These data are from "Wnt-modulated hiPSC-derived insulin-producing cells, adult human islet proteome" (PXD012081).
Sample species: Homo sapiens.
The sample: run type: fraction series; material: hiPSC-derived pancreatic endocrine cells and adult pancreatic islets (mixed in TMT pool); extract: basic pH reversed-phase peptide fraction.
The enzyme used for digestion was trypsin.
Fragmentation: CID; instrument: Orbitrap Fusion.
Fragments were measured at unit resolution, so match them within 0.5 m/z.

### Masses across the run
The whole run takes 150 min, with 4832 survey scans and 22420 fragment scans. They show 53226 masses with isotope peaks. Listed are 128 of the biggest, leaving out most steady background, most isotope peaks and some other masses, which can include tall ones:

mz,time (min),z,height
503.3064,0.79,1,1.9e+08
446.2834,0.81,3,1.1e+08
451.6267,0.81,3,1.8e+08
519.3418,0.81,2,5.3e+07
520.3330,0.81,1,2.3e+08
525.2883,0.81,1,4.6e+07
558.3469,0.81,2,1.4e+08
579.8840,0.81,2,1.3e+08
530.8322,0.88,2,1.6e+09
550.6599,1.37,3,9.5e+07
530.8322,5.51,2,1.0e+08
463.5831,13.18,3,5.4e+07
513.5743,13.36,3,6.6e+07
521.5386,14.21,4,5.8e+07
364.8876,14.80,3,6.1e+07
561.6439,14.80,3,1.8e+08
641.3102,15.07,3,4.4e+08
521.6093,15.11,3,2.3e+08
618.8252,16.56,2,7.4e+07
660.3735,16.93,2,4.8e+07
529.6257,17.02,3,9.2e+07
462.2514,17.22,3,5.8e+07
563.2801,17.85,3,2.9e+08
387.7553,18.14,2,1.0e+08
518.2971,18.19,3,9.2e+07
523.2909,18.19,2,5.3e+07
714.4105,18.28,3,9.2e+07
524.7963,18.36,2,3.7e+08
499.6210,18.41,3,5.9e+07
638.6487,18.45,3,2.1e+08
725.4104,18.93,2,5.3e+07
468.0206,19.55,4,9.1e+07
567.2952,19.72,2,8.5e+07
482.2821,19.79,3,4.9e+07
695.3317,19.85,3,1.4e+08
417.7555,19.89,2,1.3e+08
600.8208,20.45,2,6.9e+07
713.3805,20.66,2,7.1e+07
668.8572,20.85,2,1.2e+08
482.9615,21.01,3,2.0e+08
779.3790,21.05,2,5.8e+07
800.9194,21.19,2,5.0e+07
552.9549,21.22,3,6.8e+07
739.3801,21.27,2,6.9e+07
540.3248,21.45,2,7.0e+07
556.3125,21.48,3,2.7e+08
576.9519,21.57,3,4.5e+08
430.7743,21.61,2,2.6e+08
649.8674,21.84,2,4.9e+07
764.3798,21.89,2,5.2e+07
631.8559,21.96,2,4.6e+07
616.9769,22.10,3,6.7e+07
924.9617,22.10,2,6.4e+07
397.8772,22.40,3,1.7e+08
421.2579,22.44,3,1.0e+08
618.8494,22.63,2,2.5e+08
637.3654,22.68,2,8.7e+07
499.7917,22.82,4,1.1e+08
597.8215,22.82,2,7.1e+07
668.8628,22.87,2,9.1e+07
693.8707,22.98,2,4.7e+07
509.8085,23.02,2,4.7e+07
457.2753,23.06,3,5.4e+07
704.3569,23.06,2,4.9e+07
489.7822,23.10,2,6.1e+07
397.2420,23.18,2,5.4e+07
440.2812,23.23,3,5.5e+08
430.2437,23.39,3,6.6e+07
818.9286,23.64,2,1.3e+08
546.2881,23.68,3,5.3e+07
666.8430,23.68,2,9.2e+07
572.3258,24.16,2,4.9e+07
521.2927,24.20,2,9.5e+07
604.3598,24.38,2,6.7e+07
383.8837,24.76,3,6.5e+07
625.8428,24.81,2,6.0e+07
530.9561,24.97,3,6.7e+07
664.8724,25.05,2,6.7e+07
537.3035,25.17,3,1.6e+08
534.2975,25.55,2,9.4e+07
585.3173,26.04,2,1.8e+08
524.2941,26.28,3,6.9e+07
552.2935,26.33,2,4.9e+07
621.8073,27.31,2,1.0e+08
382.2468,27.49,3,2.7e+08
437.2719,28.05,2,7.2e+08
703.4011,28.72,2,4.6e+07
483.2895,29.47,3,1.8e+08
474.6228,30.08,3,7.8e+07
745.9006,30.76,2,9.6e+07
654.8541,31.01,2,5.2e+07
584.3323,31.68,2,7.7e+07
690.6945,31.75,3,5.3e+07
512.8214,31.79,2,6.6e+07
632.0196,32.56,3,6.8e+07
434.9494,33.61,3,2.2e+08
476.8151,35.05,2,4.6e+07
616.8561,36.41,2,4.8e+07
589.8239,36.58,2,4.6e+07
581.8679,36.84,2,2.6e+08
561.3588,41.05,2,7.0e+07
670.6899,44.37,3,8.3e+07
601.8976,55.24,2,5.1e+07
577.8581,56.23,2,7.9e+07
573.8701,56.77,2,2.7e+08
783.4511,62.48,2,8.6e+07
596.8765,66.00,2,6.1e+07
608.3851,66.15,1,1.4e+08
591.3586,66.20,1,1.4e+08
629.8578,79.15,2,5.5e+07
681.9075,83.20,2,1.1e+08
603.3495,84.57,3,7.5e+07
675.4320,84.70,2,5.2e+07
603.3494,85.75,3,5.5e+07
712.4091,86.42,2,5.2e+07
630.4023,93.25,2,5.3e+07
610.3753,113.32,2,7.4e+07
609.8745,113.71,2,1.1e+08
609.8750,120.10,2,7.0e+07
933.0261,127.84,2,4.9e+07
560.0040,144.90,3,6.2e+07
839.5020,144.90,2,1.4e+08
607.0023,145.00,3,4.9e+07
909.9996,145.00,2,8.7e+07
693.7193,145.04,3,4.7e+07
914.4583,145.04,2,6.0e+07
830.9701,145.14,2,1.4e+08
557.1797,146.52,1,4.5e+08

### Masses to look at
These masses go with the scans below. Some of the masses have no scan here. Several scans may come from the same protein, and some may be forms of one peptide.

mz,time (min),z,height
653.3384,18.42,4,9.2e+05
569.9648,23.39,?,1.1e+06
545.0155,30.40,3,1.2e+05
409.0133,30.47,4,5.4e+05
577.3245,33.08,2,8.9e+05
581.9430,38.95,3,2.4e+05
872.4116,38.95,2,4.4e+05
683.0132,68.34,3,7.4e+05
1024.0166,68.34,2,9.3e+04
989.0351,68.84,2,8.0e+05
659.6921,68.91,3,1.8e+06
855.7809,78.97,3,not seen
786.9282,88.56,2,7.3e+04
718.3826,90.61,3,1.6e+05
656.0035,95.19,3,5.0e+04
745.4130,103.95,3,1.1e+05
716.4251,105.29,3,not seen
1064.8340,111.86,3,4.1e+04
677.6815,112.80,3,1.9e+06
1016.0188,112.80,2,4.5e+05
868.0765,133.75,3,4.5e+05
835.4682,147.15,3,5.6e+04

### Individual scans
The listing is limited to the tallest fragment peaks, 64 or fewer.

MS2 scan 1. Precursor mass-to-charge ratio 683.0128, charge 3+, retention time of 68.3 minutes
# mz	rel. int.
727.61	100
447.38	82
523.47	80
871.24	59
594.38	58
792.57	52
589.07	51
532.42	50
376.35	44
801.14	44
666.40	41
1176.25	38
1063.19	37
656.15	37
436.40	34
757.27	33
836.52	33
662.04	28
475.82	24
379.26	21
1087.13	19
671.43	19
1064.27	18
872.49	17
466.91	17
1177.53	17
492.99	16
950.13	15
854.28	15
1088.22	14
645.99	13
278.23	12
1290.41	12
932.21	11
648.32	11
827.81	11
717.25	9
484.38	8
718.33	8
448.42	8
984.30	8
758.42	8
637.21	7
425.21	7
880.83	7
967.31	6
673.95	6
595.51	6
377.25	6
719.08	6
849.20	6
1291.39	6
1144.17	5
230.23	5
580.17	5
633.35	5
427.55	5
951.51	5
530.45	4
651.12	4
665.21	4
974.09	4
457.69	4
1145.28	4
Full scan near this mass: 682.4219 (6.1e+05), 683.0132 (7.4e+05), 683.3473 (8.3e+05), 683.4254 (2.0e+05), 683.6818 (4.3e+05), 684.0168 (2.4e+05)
Proposed peptide: [TMT6plex]-NC[Carbamidomethyl]ETDTLINYM[Oxidation]AK[TMT6plex]
Confidence: 0.99
Protein: Protein transport protein Sec24C (SEC24C, P53992)
Peak assignments:
y1: 376.35
y1 iso1: 377.25
y4++: 379.26
y5++: 436.40
y2: 447.38
y2 iso1: 448.42
b6-H2O++: 466.91
b6++: 475.82
y6++: 492.99
b7-H2O++: 523.47
b7++: 532.42
b8++: 589.07
y3: 594.38
y3 iso1: 595.51
b3: 633.35
b9++: 645.99
y9-H2O++: 648.32
b4-NH3: 717.25
b10++: 727.61
y4: 757.27
y4 iso1: 758.42
b11++: 801.14
b12++: 836.52
b5: 849.20
y5-NH3: 854.28
y5: 871.24
b6-H2O: 932.21
b6: 950.13
y6-NH3: 967.31
y6: 984.30
b7: 1063.19
b7 iso1: 1064.27
b8: 1176.25
b9: 1290.41
b9 iso1: 1291.39

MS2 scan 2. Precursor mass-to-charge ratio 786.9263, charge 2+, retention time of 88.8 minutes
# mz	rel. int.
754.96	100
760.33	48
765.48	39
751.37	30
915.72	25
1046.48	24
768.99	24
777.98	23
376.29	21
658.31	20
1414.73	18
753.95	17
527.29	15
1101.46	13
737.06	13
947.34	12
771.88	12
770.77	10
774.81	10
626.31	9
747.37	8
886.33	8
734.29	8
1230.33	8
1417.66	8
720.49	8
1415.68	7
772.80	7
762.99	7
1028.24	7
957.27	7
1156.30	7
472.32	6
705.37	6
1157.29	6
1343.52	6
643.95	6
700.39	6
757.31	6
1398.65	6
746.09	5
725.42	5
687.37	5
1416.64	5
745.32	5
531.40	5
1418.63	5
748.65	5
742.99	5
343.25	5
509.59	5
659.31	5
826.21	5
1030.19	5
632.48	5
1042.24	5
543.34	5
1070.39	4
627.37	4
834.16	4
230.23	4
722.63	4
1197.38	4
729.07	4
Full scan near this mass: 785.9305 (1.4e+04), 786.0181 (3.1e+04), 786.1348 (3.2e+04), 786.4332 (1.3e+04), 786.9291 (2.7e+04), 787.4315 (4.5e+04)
Proposed peptide: [TMT6plex]-LEADEVAAQLER
Confidence: 0.99
Protein: Outer dense fiber protein 2 (ODF2, Q5BJF6)
Peak assignments:
b1: 343.25
b2: 472.32
y4-H2O: 527.29
b3: 543.34
b4: 658.31
b4 iso1: 659.31
y6: 687.37
prec-H2O++: 777.98
b6: 886.33
b7: 957.27
y10: 1101.46
b11: 1398.65

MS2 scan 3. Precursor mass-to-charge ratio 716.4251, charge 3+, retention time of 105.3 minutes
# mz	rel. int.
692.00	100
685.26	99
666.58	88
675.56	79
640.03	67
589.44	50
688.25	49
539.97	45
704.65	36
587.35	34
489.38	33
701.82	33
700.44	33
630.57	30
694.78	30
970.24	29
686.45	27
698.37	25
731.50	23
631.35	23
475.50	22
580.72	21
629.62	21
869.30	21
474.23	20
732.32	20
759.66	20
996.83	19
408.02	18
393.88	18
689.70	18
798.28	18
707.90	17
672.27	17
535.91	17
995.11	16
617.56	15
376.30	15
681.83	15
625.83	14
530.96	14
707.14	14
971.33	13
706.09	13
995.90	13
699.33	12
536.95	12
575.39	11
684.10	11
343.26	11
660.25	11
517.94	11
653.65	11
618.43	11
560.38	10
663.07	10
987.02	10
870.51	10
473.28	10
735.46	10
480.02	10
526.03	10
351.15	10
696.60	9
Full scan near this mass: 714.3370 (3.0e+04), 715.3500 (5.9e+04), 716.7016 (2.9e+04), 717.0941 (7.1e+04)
Proposed peptide: [TMT6plex]-K[TMT6plex]NIYTVTALPIGNER
Confidence: 0.99
Protein: Protein argonaute-1 (AGO1, Q9UL18)
Peak assignments:
b2++: 351.15
b4++: 489.38
b5++: 539.97
b1: 587.35
b6++: 589.44
b7++: 640.03
b8++: 675.56
y6: 685.26
y6 iso1: 686.45
y7: 798.28
y8: 869.30
b14++: 987.02

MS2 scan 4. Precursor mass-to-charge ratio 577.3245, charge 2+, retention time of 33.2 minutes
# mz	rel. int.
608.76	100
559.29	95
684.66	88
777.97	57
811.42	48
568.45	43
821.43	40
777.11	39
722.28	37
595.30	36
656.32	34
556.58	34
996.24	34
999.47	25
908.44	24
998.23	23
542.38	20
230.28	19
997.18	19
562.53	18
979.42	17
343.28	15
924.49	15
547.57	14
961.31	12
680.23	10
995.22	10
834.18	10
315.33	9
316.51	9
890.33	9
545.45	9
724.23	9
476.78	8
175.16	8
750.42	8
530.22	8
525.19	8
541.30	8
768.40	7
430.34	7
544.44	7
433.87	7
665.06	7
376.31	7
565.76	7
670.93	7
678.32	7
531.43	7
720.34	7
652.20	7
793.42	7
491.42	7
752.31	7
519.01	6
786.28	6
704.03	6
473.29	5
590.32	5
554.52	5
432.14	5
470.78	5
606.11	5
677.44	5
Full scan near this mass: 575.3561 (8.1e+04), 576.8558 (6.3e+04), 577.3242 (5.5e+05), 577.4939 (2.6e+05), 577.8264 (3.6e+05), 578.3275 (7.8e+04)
Proposed peptide: [TMT6plex]-LSEYVSAR
Confidence: 0.99
Protein: Beta-1,4-N-acetylgalactosaminyltransferase 3 (B4GALNT3, Q6L9W6)
Peak assignments:
y1: 175.16
a1: 315.33
b1: 343.28
b2: 430.34
y4: 432.14
b3-H2O: 541.30
b3: 559.29
prec-H2O++: 568.45
y5: 595.30
b4: 722.28
y6: 724.23
y7: 811.42
b5: 821.43
b6: 908.44
b7: 979.42

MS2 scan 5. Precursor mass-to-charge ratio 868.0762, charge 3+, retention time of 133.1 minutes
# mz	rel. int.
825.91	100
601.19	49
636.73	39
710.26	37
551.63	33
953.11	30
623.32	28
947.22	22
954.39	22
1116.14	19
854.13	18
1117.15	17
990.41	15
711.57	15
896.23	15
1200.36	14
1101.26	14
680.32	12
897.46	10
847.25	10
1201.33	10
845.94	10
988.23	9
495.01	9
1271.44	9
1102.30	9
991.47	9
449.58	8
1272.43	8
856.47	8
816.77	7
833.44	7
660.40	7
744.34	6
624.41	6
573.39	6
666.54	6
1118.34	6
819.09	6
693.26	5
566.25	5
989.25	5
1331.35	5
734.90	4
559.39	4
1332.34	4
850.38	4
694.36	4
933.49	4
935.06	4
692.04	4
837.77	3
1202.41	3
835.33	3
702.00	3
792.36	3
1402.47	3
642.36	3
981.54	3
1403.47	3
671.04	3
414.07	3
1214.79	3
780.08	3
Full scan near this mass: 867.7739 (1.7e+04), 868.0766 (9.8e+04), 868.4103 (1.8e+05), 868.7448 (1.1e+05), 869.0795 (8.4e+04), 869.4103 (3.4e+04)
Proposed peptide: [TMT6plex]-LTESPC[Carbamidomethyl]ALVASQYGWSGN[Deamidated]M[Oxidation]ER
Confidence: 0.95
Protein: Endoplasmin (HSP90B1, P14625)
Peak assignments:
b10++: 636.73
y6-H2O: 692.04
y6: 710.26
b13++: 825.91
b14++: 854.13
y7: 896.23
y8-H2O: 935.06
b15++: 947.22
y8: 953.11
b7: 988.23
b7 iso1: 989.25
b16++: 990.41
b8: 1101.26
b8 iso1: 1102.30
y9: 1116.14
b9: 1200.36
b9 iso1: 1201.33
b10: 1271.44
b10 iso1: 1272.43
y11: 1331.35
y11 iso1: 1332.34
y12: 1402.47
y12 iso1: 1403.47

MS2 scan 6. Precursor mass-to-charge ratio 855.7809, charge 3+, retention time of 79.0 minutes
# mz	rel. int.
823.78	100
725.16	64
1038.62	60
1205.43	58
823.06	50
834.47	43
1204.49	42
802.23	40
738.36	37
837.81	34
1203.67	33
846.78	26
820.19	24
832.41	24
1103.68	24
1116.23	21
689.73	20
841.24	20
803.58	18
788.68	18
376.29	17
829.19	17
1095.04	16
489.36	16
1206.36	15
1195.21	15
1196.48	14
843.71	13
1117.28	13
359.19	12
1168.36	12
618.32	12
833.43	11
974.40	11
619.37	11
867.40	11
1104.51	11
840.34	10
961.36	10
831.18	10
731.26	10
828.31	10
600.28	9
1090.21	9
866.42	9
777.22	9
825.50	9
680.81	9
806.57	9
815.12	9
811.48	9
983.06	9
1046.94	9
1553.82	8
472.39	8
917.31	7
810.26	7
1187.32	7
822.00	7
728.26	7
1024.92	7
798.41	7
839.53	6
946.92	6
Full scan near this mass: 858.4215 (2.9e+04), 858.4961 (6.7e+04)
Proposed peptide: [TMT6plex]-EIQQQMESRDEETLELK[TMT6plex] isolated at M+1
Confidence: 0.99
Protein: Kinesin-like protein KIF3B (KIF3B, O15066)
Peak assignments:
b1: 359.19
y1: 376.29
y2: 489.36
b3: 600.28
y3: 618.32
y10++: 725.16
b4: 728.26
y4: 731.26
b11++: 802.23
y5: 832.41
y5 iso1: 833.43
b5-NH3: 839.53
b13++: 917.31
y6: 961.36
y14++: 983.06
b15++: 1038.62
y15++: 1046.94
y16++: 1103.68
b8: 1203.67
y8: 1205.43
y8 iso1: 1206.36

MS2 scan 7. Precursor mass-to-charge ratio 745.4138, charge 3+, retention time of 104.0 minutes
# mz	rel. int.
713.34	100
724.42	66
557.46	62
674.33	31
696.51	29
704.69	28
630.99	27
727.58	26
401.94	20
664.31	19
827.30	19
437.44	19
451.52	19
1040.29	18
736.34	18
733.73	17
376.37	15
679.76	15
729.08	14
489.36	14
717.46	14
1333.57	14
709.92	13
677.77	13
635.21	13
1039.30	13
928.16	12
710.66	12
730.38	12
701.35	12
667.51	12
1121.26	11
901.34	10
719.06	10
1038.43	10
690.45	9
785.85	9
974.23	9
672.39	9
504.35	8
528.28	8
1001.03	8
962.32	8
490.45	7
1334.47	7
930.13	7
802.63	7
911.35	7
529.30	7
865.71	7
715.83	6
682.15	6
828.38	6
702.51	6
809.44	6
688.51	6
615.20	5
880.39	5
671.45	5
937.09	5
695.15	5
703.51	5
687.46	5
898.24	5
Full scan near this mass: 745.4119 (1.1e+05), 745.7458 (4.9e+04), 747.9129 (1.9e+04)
Proposed peptide: [TMT6plex]-K[TMT6plex]TNVPDFFYC[Carbamidomethyl]QK[TMT6plex]
Confidence: 0.99
Protein: PHD finger protein 23 (PHF23, Q9BUL5)
Peak assignments:
y1: 376.37
b3++: 401.94
b4++: 451.52
y2: 504.35
b6++: 557.46
b7++: 630.99
y3: 664.31
y8++: 667.51
b2-NH3: 671.45
b2: 688.51
b8++: 704.69
b9++: 785.85
b3: 802.63
y4-H2O: 809.44
y4: 827.30
y4 iso1: 828.38
b4: 901.34
b11++: 930.13
y5: 974.23
y8: 1333.57
y8 iso1: 1334.47

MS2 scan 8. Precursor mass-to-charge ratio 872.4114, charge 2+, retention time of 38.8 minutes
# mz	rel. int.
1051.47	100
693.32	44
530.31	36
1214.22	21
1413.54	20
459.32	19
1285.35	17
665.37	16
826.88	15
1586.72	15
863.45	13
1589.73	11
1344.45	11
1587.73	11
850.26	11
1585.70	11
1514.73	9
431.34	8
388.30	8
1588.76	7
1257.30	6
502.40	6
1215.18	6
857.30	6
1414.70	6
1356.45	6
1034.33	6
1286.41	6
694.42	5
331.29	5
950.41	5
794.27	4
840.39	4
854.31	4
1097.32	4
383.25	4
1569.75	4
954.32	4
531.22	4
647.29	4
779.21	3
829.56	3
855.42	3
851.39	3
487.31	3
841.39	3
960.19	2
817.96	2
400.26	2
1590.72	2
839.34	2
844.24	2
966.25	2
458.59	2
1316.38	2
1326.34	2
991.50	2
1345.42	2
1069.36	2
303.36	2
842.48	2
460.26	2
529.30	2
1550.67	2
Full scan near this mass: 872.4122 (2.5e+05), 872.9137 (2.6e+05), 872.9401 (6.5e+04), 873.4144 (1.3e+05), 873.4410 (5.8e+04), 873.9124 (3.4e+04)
Proposed peptide: [TMT6plex]-TGAAYPC[Carbamidomethyl]FC[Carbamidomethyl]SPQR
Confidence: 0.99
Protein: Nondiscriminating glutamyl-tRNA synthetase EARS2, mitochondrial (EARS2, Q5JPH6)
Peak assignments:
b1: 331.29
y3-NH3: 383.25
b2: 388.30
y3: 400.26
a3: 431.34
b3: 459.32
b3 iso1: 460.26
y4: 487.31
a4: 502.40
b4: 530.31
b4 iso1: 531.22
y5: 647.29
a5: 665.37
b5: 693.32
b5 iso1: 694.42
y6: 794.27
prec-H2O++: 863.45
b7: 950.41
y7: 954.32
y8-NH3: 1034.33
y8: 1051.47
b8: 1097.32
y9: 1214.22
y9 iso1: 1215.18
y10: 1285.35
y10 iso1: 1286.41
b10: 1344.45
b10 iso1: 1345.42
y11: 1356.45
y12: 1413.54
y12 iso1: 1414.70
b12: 1569.75

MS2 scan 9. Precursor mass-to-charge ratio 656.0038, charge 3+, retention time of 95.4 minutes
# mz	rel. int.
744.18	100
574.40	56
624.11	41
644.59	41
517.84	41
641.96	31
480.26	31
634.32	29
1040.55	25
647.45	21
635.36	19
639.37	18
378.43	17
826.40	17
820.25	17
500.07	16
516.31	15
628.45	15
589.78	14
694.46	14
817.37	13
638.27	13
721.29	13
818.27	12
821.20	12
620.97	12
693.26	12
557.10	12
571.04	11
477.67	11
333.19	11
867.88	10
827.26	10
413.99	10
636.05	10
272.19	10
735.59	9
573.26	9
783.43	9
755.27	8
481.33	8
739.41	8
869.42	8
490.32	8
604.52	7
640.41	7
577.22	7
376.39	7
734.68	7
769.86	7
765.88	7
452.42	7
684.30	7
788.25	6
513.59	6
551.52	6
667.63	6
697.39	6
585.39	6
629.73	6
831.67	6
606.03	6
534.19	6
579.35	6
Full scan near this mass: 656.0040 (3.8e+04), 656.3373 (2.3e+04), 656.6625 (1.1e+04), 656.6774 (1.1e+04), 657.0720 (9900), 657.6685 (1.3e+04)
Proposed peptide: [TMT6plex]-ASGAPAAADGFQNVFTGR
Confidence: 0.90
Protein: Formin-2 (FMN2, Q9NZ56)
Peak assignments:
y3: 333.19
y4: 480.26
y4 iso1: 481.33
b10++: 500.07
y9++: 513.59
b4: 516.31
y10++: 571.04
b11++: 573.26
y5: 579.35
b12-H2O++: 628.45
y12++: 641.96
b6: 684.30
y6: 693.26
b13++: 694.46
b14++: 744.18
b7: 755.27
b15++: 817.37
b8: 826.40
b8 iso1: 827.26
b16++: 867.88

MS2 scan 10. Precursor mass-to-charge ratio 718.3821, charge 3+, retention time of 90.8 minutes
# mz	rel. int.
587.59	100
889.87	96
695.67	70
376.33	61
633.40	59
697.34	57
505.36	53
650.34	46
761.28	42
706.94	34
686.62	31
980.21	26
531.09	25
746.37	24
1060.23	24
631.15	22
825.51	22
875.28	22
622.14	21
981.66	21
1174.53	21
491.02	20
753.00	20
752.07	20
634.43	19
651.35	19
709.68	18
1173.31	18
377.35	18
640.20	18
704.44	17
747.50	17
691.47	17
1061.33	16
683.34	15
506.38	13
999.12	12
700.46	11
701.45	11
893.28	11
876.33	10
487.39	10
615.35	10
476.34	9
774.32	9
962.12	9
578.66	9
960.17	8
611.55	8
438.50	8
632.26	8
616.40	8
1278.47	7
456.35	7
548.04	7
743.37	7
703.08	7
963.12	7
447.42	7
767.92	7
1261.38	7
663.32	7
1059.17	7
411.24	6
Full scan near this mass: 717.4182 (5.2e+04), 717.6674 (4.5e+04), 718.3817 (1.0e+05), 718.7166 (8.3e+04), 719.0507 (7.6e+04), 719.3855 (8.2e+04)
Proposed peptide: [TMT6plex]-EGSFPQGQLSM[Oxidation]LQEK[TMT6plex]
Confidence: 0.99
Protein: Alpha-mannosidase 2 (MAN2A1, Q16706)
Peak assignments:
y1: 376.33
y1 iso1: 377.35
y5++: 447.42
y6++: 491.02
y2: 505.36
y2 iso1: 506.38
b8++: 531.09
b9++: 587.59
y8++: 611.55
y3-H2O: 615.35
y3: 633.40
y3 iso1: 634.43
y9++: 640.20
b4: 650.34
b4 iso1: 651.35
y11-H2O++: 743.37
y4: 746.37
b12-H2O++ or y11++: 752.07
b12++: 761.28
b6: 875.28
b6 iso1: 876.33
b14++: 889.87
y5: 893.28
y9: 1278.47

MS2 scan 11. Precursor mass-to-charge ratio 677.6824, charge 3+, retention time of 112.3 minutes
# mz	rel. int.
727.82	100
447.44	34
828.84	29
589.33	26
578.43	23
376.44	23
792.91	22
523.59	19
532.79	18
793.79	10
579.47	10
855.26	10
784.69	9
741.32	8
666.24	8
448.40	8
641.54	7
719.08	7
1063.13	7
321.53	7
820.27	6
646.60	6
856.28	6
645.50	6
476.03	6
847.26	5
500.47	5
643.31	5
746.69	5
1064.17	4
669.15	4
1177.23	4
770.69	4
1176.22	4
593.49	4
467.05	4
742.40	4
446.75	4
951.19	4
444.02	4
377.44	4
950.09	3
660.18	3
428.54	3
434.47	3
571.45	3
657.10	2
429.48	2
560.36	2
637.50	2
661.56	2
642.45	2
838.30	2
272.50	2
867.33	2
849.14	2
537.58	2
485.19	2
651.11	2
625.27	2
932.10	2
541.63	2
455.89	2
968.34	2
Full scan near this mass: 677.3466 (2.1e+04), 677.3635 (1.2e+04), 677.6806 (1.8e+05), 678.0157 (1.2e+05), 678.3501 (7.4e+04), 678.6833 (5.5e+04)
Against scan 1, this peptide measures about 15.99 Da lighter. Shared peaks include scan 1's b10++, y1 and y2. Moved by the same mass, divided by the ion's charge: scan 1's b11++ to 792.91, b12++ to 828.84, y3 to 578.43, y4 to 741.32, y5 to 855.26.
Proposed peptide: [TMT6plex]-NC[Carbamidomethyl]ETDTLINYMAK[TMT6plex]
Confidence: 0.99
Protein: Protein transport protein Sec24C (SEC24C, P53992)
Peak assignments:
y1: 376.44
y1 iso1: 377.44
y2: 447.44
y2 iso1: 448.40
y3-H2O: 560.36
y3: 578.43
y3 iso1: 579.47
b10++: 727.82
y4: 741.32
y4 iso1: 742.40
b11++: 792.91
b12++: 828.84
y5: 855.26
y5 iso1: 856.28

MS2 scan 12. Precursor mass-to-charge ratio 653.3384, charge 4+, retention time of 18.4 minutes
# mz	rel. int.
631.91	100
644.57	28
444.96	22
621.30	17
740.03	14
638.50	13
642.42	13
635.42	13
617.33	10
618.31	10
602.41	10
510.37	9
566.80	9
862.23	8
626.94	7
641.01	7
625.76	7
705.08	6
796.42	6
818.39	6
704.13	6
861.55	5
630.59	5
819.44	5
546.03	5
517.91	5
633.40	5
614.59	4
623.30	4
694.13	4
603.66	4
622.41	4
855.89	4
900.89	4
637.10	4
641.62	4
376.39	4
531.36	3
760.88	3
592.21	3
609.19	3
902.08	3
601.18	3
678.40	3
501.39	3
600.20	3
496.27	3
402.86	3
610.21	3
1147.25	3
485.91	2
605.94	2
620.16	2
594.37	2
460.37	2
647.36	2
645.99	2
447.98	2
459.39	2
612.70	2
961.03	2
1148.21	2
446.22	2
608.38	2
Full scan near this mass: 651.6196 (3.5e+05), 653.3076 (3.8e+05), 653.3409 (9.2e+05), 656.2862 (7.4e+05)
Proposed peptide: [TMT6plex]-RDSSESQLASTESDK[TMT6plex]PTTGR
Confidence: 0.99
Protein: Protein ARK2N (ARK2N, Q96B23)
Peak assignments:
y6++: 444.96
b2: 501.39
b7++: 510.37
b8++: 566.80
b9++: 602.41
y12++: 740.03
b12++: 760.88

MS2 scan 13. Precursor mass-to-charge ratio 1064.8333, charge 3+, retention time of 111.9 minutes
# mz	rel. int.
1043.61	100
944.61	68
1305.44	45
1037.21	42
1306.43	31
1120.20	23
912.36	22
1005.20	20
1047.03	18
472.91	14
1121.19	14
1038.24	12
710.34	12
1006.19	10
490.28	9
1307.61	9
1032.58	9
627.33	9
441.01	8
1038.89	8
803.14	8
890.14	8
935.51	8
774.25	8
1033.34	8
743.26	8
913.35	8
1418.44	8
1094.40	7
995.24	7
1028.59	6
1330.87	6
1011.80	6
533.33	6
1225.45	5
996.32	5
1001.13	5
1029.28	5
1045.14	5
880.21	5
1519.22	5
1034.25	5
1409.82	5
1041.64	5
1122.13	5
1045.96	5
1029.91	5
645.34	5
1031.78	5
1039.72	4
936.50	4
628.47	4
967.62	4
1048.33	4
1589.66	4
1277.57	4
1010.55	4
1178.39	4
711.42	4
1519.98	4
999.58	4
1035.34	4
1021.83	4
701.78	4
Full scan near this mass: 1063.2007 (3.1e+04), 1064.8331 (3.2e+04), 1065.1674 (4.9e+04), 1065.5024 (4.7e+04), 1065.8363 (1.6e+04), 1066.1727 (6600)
Proposed peptide: [TMT6plex]-ESSPLFDDGQPWGEETEDGIM[Oxidation]HNK[TMT6plex]
Confidence: 0.99
Protein: Kinetochore protein NDC80 homolog (NDC80, O14777)
Peak assignments:
y2: 490.28
y3: 627.33
y3 iso1: 628.47
y9++: 645.34
b5: 743.26
y4: 774.25
y12++: 803.14
b6: 890.14
y14-H2O++: 935.51
y14++ or y6: 944.61
b7: 1005.20
b7 iso1: 1006.19
y16++: 1037.21
y17++: 1094.40
b8: 1120.20
b8 iso1: 1121.19
y19++: 1225.45
b10: 1305.44
b10 iso1: 1306.43
y10: 1418.44

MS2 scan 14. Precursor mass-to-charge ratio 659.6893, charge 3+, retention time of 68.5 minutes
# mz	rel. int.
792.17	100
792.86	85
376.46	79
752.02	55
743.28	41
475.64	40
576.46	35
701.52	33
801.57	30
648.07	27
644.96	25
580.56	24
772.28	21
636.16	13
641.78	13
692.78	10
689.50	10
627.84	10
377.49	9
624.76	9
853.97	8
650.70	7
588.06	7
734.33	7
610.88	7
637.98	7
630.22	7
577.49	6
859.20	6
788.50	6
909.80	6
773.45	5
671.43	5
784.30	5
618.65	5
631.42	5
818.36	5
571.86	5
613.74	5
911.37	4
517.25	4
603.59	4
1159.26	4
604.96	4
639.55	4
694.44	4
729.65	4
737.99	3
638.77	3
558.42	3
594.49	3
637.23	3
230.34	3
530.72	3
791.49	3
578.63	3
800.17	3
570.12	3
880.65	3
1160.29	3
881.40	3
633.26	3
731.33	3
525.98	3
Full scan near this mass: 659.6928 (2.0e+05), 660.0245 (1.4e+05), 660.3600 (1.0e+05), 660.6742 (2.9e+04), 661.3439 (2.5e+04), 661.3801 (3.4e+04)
Proposed peptide: [TMT6plex]-DENALSGNEELTVK[TMT6plex]
Confidence: 0.99
Protein: Endoplasmin (HSP90B1, P14625)
Peak assignments:
y1: 376.46
y1 iso1: 377.49
y2: 475.64
y3-H2O: 558.42
y3: 576.46
y3 iso1: 577.49
b9++: 580.56
y9++: 603.59
b10-H2O++: 636.16
b10++: 644.96
y4-H2O: 671.43
y4: 689.50
b11-H2O++ or b11-NH3++: 692.78
b11++: 701.52
b12++: 752.02
b5: 772.28
b5 iso1: 773.45
b13++: 801.57

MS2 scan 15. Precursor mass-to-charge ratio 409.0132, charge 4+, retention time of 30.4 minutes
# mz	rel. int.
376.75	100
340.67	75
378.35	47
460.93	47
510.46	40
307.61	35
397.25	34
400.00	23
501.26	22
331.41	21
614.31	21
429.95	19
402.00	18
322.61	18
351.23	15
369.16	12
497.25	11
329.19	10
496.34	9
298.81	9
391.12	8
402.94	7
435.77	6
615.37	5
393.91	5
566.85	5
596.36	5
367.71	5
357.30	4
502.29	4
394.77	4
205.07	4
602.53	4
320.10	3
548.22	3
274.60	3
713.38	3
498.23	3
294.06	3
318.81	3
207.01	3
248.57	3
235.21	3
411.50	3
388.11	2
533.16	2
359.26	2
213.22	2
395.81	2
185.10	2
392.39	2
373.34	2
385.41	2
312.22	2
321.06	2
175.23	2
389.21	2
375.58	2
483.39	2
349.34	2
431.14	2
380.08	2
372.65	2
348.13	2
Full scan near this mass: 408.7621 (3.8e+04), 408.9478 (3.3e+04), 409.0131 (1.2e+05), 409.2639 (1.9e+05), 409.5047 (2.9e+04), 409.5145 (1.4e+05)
Proposed peptide: [TMT6plex]-K[TMT6plex]PHVVIATPGR
Confidence: 0.99
Protein: Probable ATP-dependent RNA helicase DDX49 (DDX49, Q9Y6V7)
Peak assignments:
y1: 175.23
y6-H2O++: 298.81
y6++: 307.61
y3: 329.19
b5+++: 340.67
y7++: 357.30
b6+++: 378.35
b4++: 460.93
y5: 501.26
y5 iso1: 502.29
b5++: 510.46
y6: 614.31
y6 iso1: 615.37
y7: 713.38

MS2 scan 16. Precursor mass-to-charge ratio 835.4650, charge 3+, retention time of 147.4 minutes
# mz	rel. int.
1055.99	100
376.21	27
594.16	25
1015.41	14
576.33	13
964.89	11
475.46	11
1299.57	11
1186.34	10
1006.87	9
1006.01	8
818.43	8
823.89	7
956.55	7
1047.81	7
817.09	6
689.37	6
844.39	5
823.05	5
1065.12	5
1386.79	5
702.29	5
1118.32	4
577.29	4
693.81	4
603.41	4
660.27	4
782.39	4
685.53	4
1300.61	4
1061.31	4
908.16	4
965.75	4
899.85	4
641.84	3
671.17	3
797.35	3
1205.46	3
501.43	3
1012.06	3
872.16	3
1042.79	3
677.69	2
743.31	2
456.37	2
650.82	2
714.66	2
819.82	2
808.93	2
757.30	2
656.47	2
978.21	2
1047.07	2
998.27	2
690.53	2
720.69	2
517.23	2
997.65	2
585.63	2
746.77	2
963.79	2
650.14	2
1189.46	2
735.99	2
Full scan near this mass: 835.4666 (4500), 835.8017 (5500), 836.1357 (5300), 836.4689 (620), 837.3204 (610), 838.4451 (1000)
Against scan 14, this peptide measures about 527.33 Da heavier. Shared peaks include scan 14's y1, y2, y3, y4 and y9++. Shifted by that mass, divided by the ion's charge: that scan's b5 to 1299.57 (b10 here), b11++ to 964.89 (b16++ here), b12++ to 1015.41 (b17++ here), b13++ to 1065.12 (b18++ here).
Proposed peptide: [TMT6plex]-LISLTDENALSGNEELTVK[TMT6plex]
Confidence: 0.99
Protein: Endoplasmin (HSP90B1, P14625)
Peak assignments:
y1: 376.21
b2: 456.37
y2: 475.46
y3: 576.33
y3 iso1: 577.29
b9++ or y9-H2O++: 594.16
y9++: 603.41
b4: 656.47
y4: 689.37
y4 iso1: 690.53
b11++: 693.81
b5: 757.30
y13++: 817.09
y5: 818.43
b16++: 964.89
b17-H2O++ or b17-NH3++: 1006.87
b17++: 1015.41
b18-H2O++: 1055.99
b18++: 1065.12
b9: 1186.34
y9: 1205.46
b10: 1299.57
b10 iso1: 1300.61
b11: 1386.79

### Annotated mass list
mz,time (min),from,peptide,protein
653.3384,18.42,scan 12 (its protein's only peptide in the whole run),[TMT6plex]-RDSSESQLASTESDK[TMT6plex]PTTGR,ARK2N (rests on one peptide)
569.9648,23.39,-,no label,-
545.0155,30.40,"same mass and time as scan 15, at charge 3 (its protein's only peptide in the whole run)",[TMT6plex]-K[TMT6plex]PHVVIATPGR,DDX49 (rests on one peptide)
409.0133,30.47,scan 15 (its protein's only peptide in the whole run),[TMT6plex]-K[TMT6plex]PHVVIATPGR,DDX49 (rests on one peptide)
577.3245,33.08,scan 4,[TMT6plex]-LSEYVSAR,B4GALNT3
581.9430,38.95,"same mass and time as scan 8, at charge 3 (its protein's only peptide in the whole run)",[TMT6plex]-TGAAYPC[Carbamidomethyl]FC[Carbamidomethyl]SPQR,EARS2 (rests on one peptide)
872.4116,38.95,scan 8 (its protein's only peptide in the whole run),[TMT6plex]-TGAAYPC[Carbamidomethyl]FC[Carbamidomethyl]SPQR,EARS2 (rests on one peptide)
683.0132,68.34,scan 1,[TMT6plex]-NC[Carbamidomethyl]ETDTLINYM[Oxidation]AK[TMT6plex],SEC24C
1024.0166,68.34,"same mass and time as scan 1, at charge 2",[TMT6plex]-NC[Carbamidomethyl]ETDTLINYM[Oxidation]AK[TMT6plex],SEC24C
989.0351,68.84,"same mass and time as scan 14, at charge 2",[TMT6plex]-DENALSGNEELTVK[TMT6plex],HSP90B1
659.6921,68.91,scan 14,[TMT6plex]-DENALSGNEELTVK[TMT6plex],HSP90B1
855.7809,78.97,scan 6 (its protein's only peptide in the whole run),[TMT6plex]-EIQQQMESRDEETLELK[TMT6plex] isolated at M+1,KIF3B (rests on one peptide)
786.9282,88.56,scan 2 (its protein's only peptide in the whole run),[TMT6plex]-LEADEVAAQLER,ODF2 (rests on one peptide)
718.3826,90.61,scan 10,[TMT6plex]-EGSFPQGQLSM[Oxidation]LQEK[TMT6plex],MAN2A1
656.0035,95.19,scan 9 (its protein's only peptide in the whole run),[TMT6plex]-ASGAPAAADGFQNVFTGR,FMN2 (rests on one peptide)
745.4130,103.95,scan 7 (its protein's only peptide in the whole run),[TMT6plex]-K[TMT6plex]TNVPDFFYC[Carbamidomethyl]QK[TMT6plex],PHF23 (rests on one peptide)
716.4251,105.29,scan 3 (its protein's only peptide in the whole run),[TMT6plex]-K[TMT6plex]NIYTVTALPIGNER,AGO1 (rests on one peptide)
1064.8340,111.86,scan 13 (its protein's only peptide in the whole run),[TMT6plex]-ESSPLFDDGQPWGEETEDGIM[Oxidation]HNK[TMT6plex],NDC80 (rests on one peptide)
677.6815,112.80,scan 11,[TMT6plex]-NC[Carbamidomethyl]ETDTLINYMAK[TMT6plex],SEC24C
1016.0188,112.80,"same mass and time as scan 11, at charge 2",[TMT6plex]-NC[Carbamidomethyl]ETDTLINYMAK[TMT6plex],SEC24C
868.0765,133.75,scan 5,[TMT6plex]-LTESPC[Carbamidomethyl]ALVASQYGWSGN[Deamidated]M[Oxidation]ER,HSP90B1
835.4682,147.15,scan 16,[TMT6plex]-LISLTDENALSGNEELTVK[TMT6plex],HSP90B1

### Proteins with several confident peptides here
- Scans 5, 14 and 16: 3 peptides of Endoplasmin (HSP90B1, P14625). These scans cover residues 117-135 and 640-660 of its 803 residues.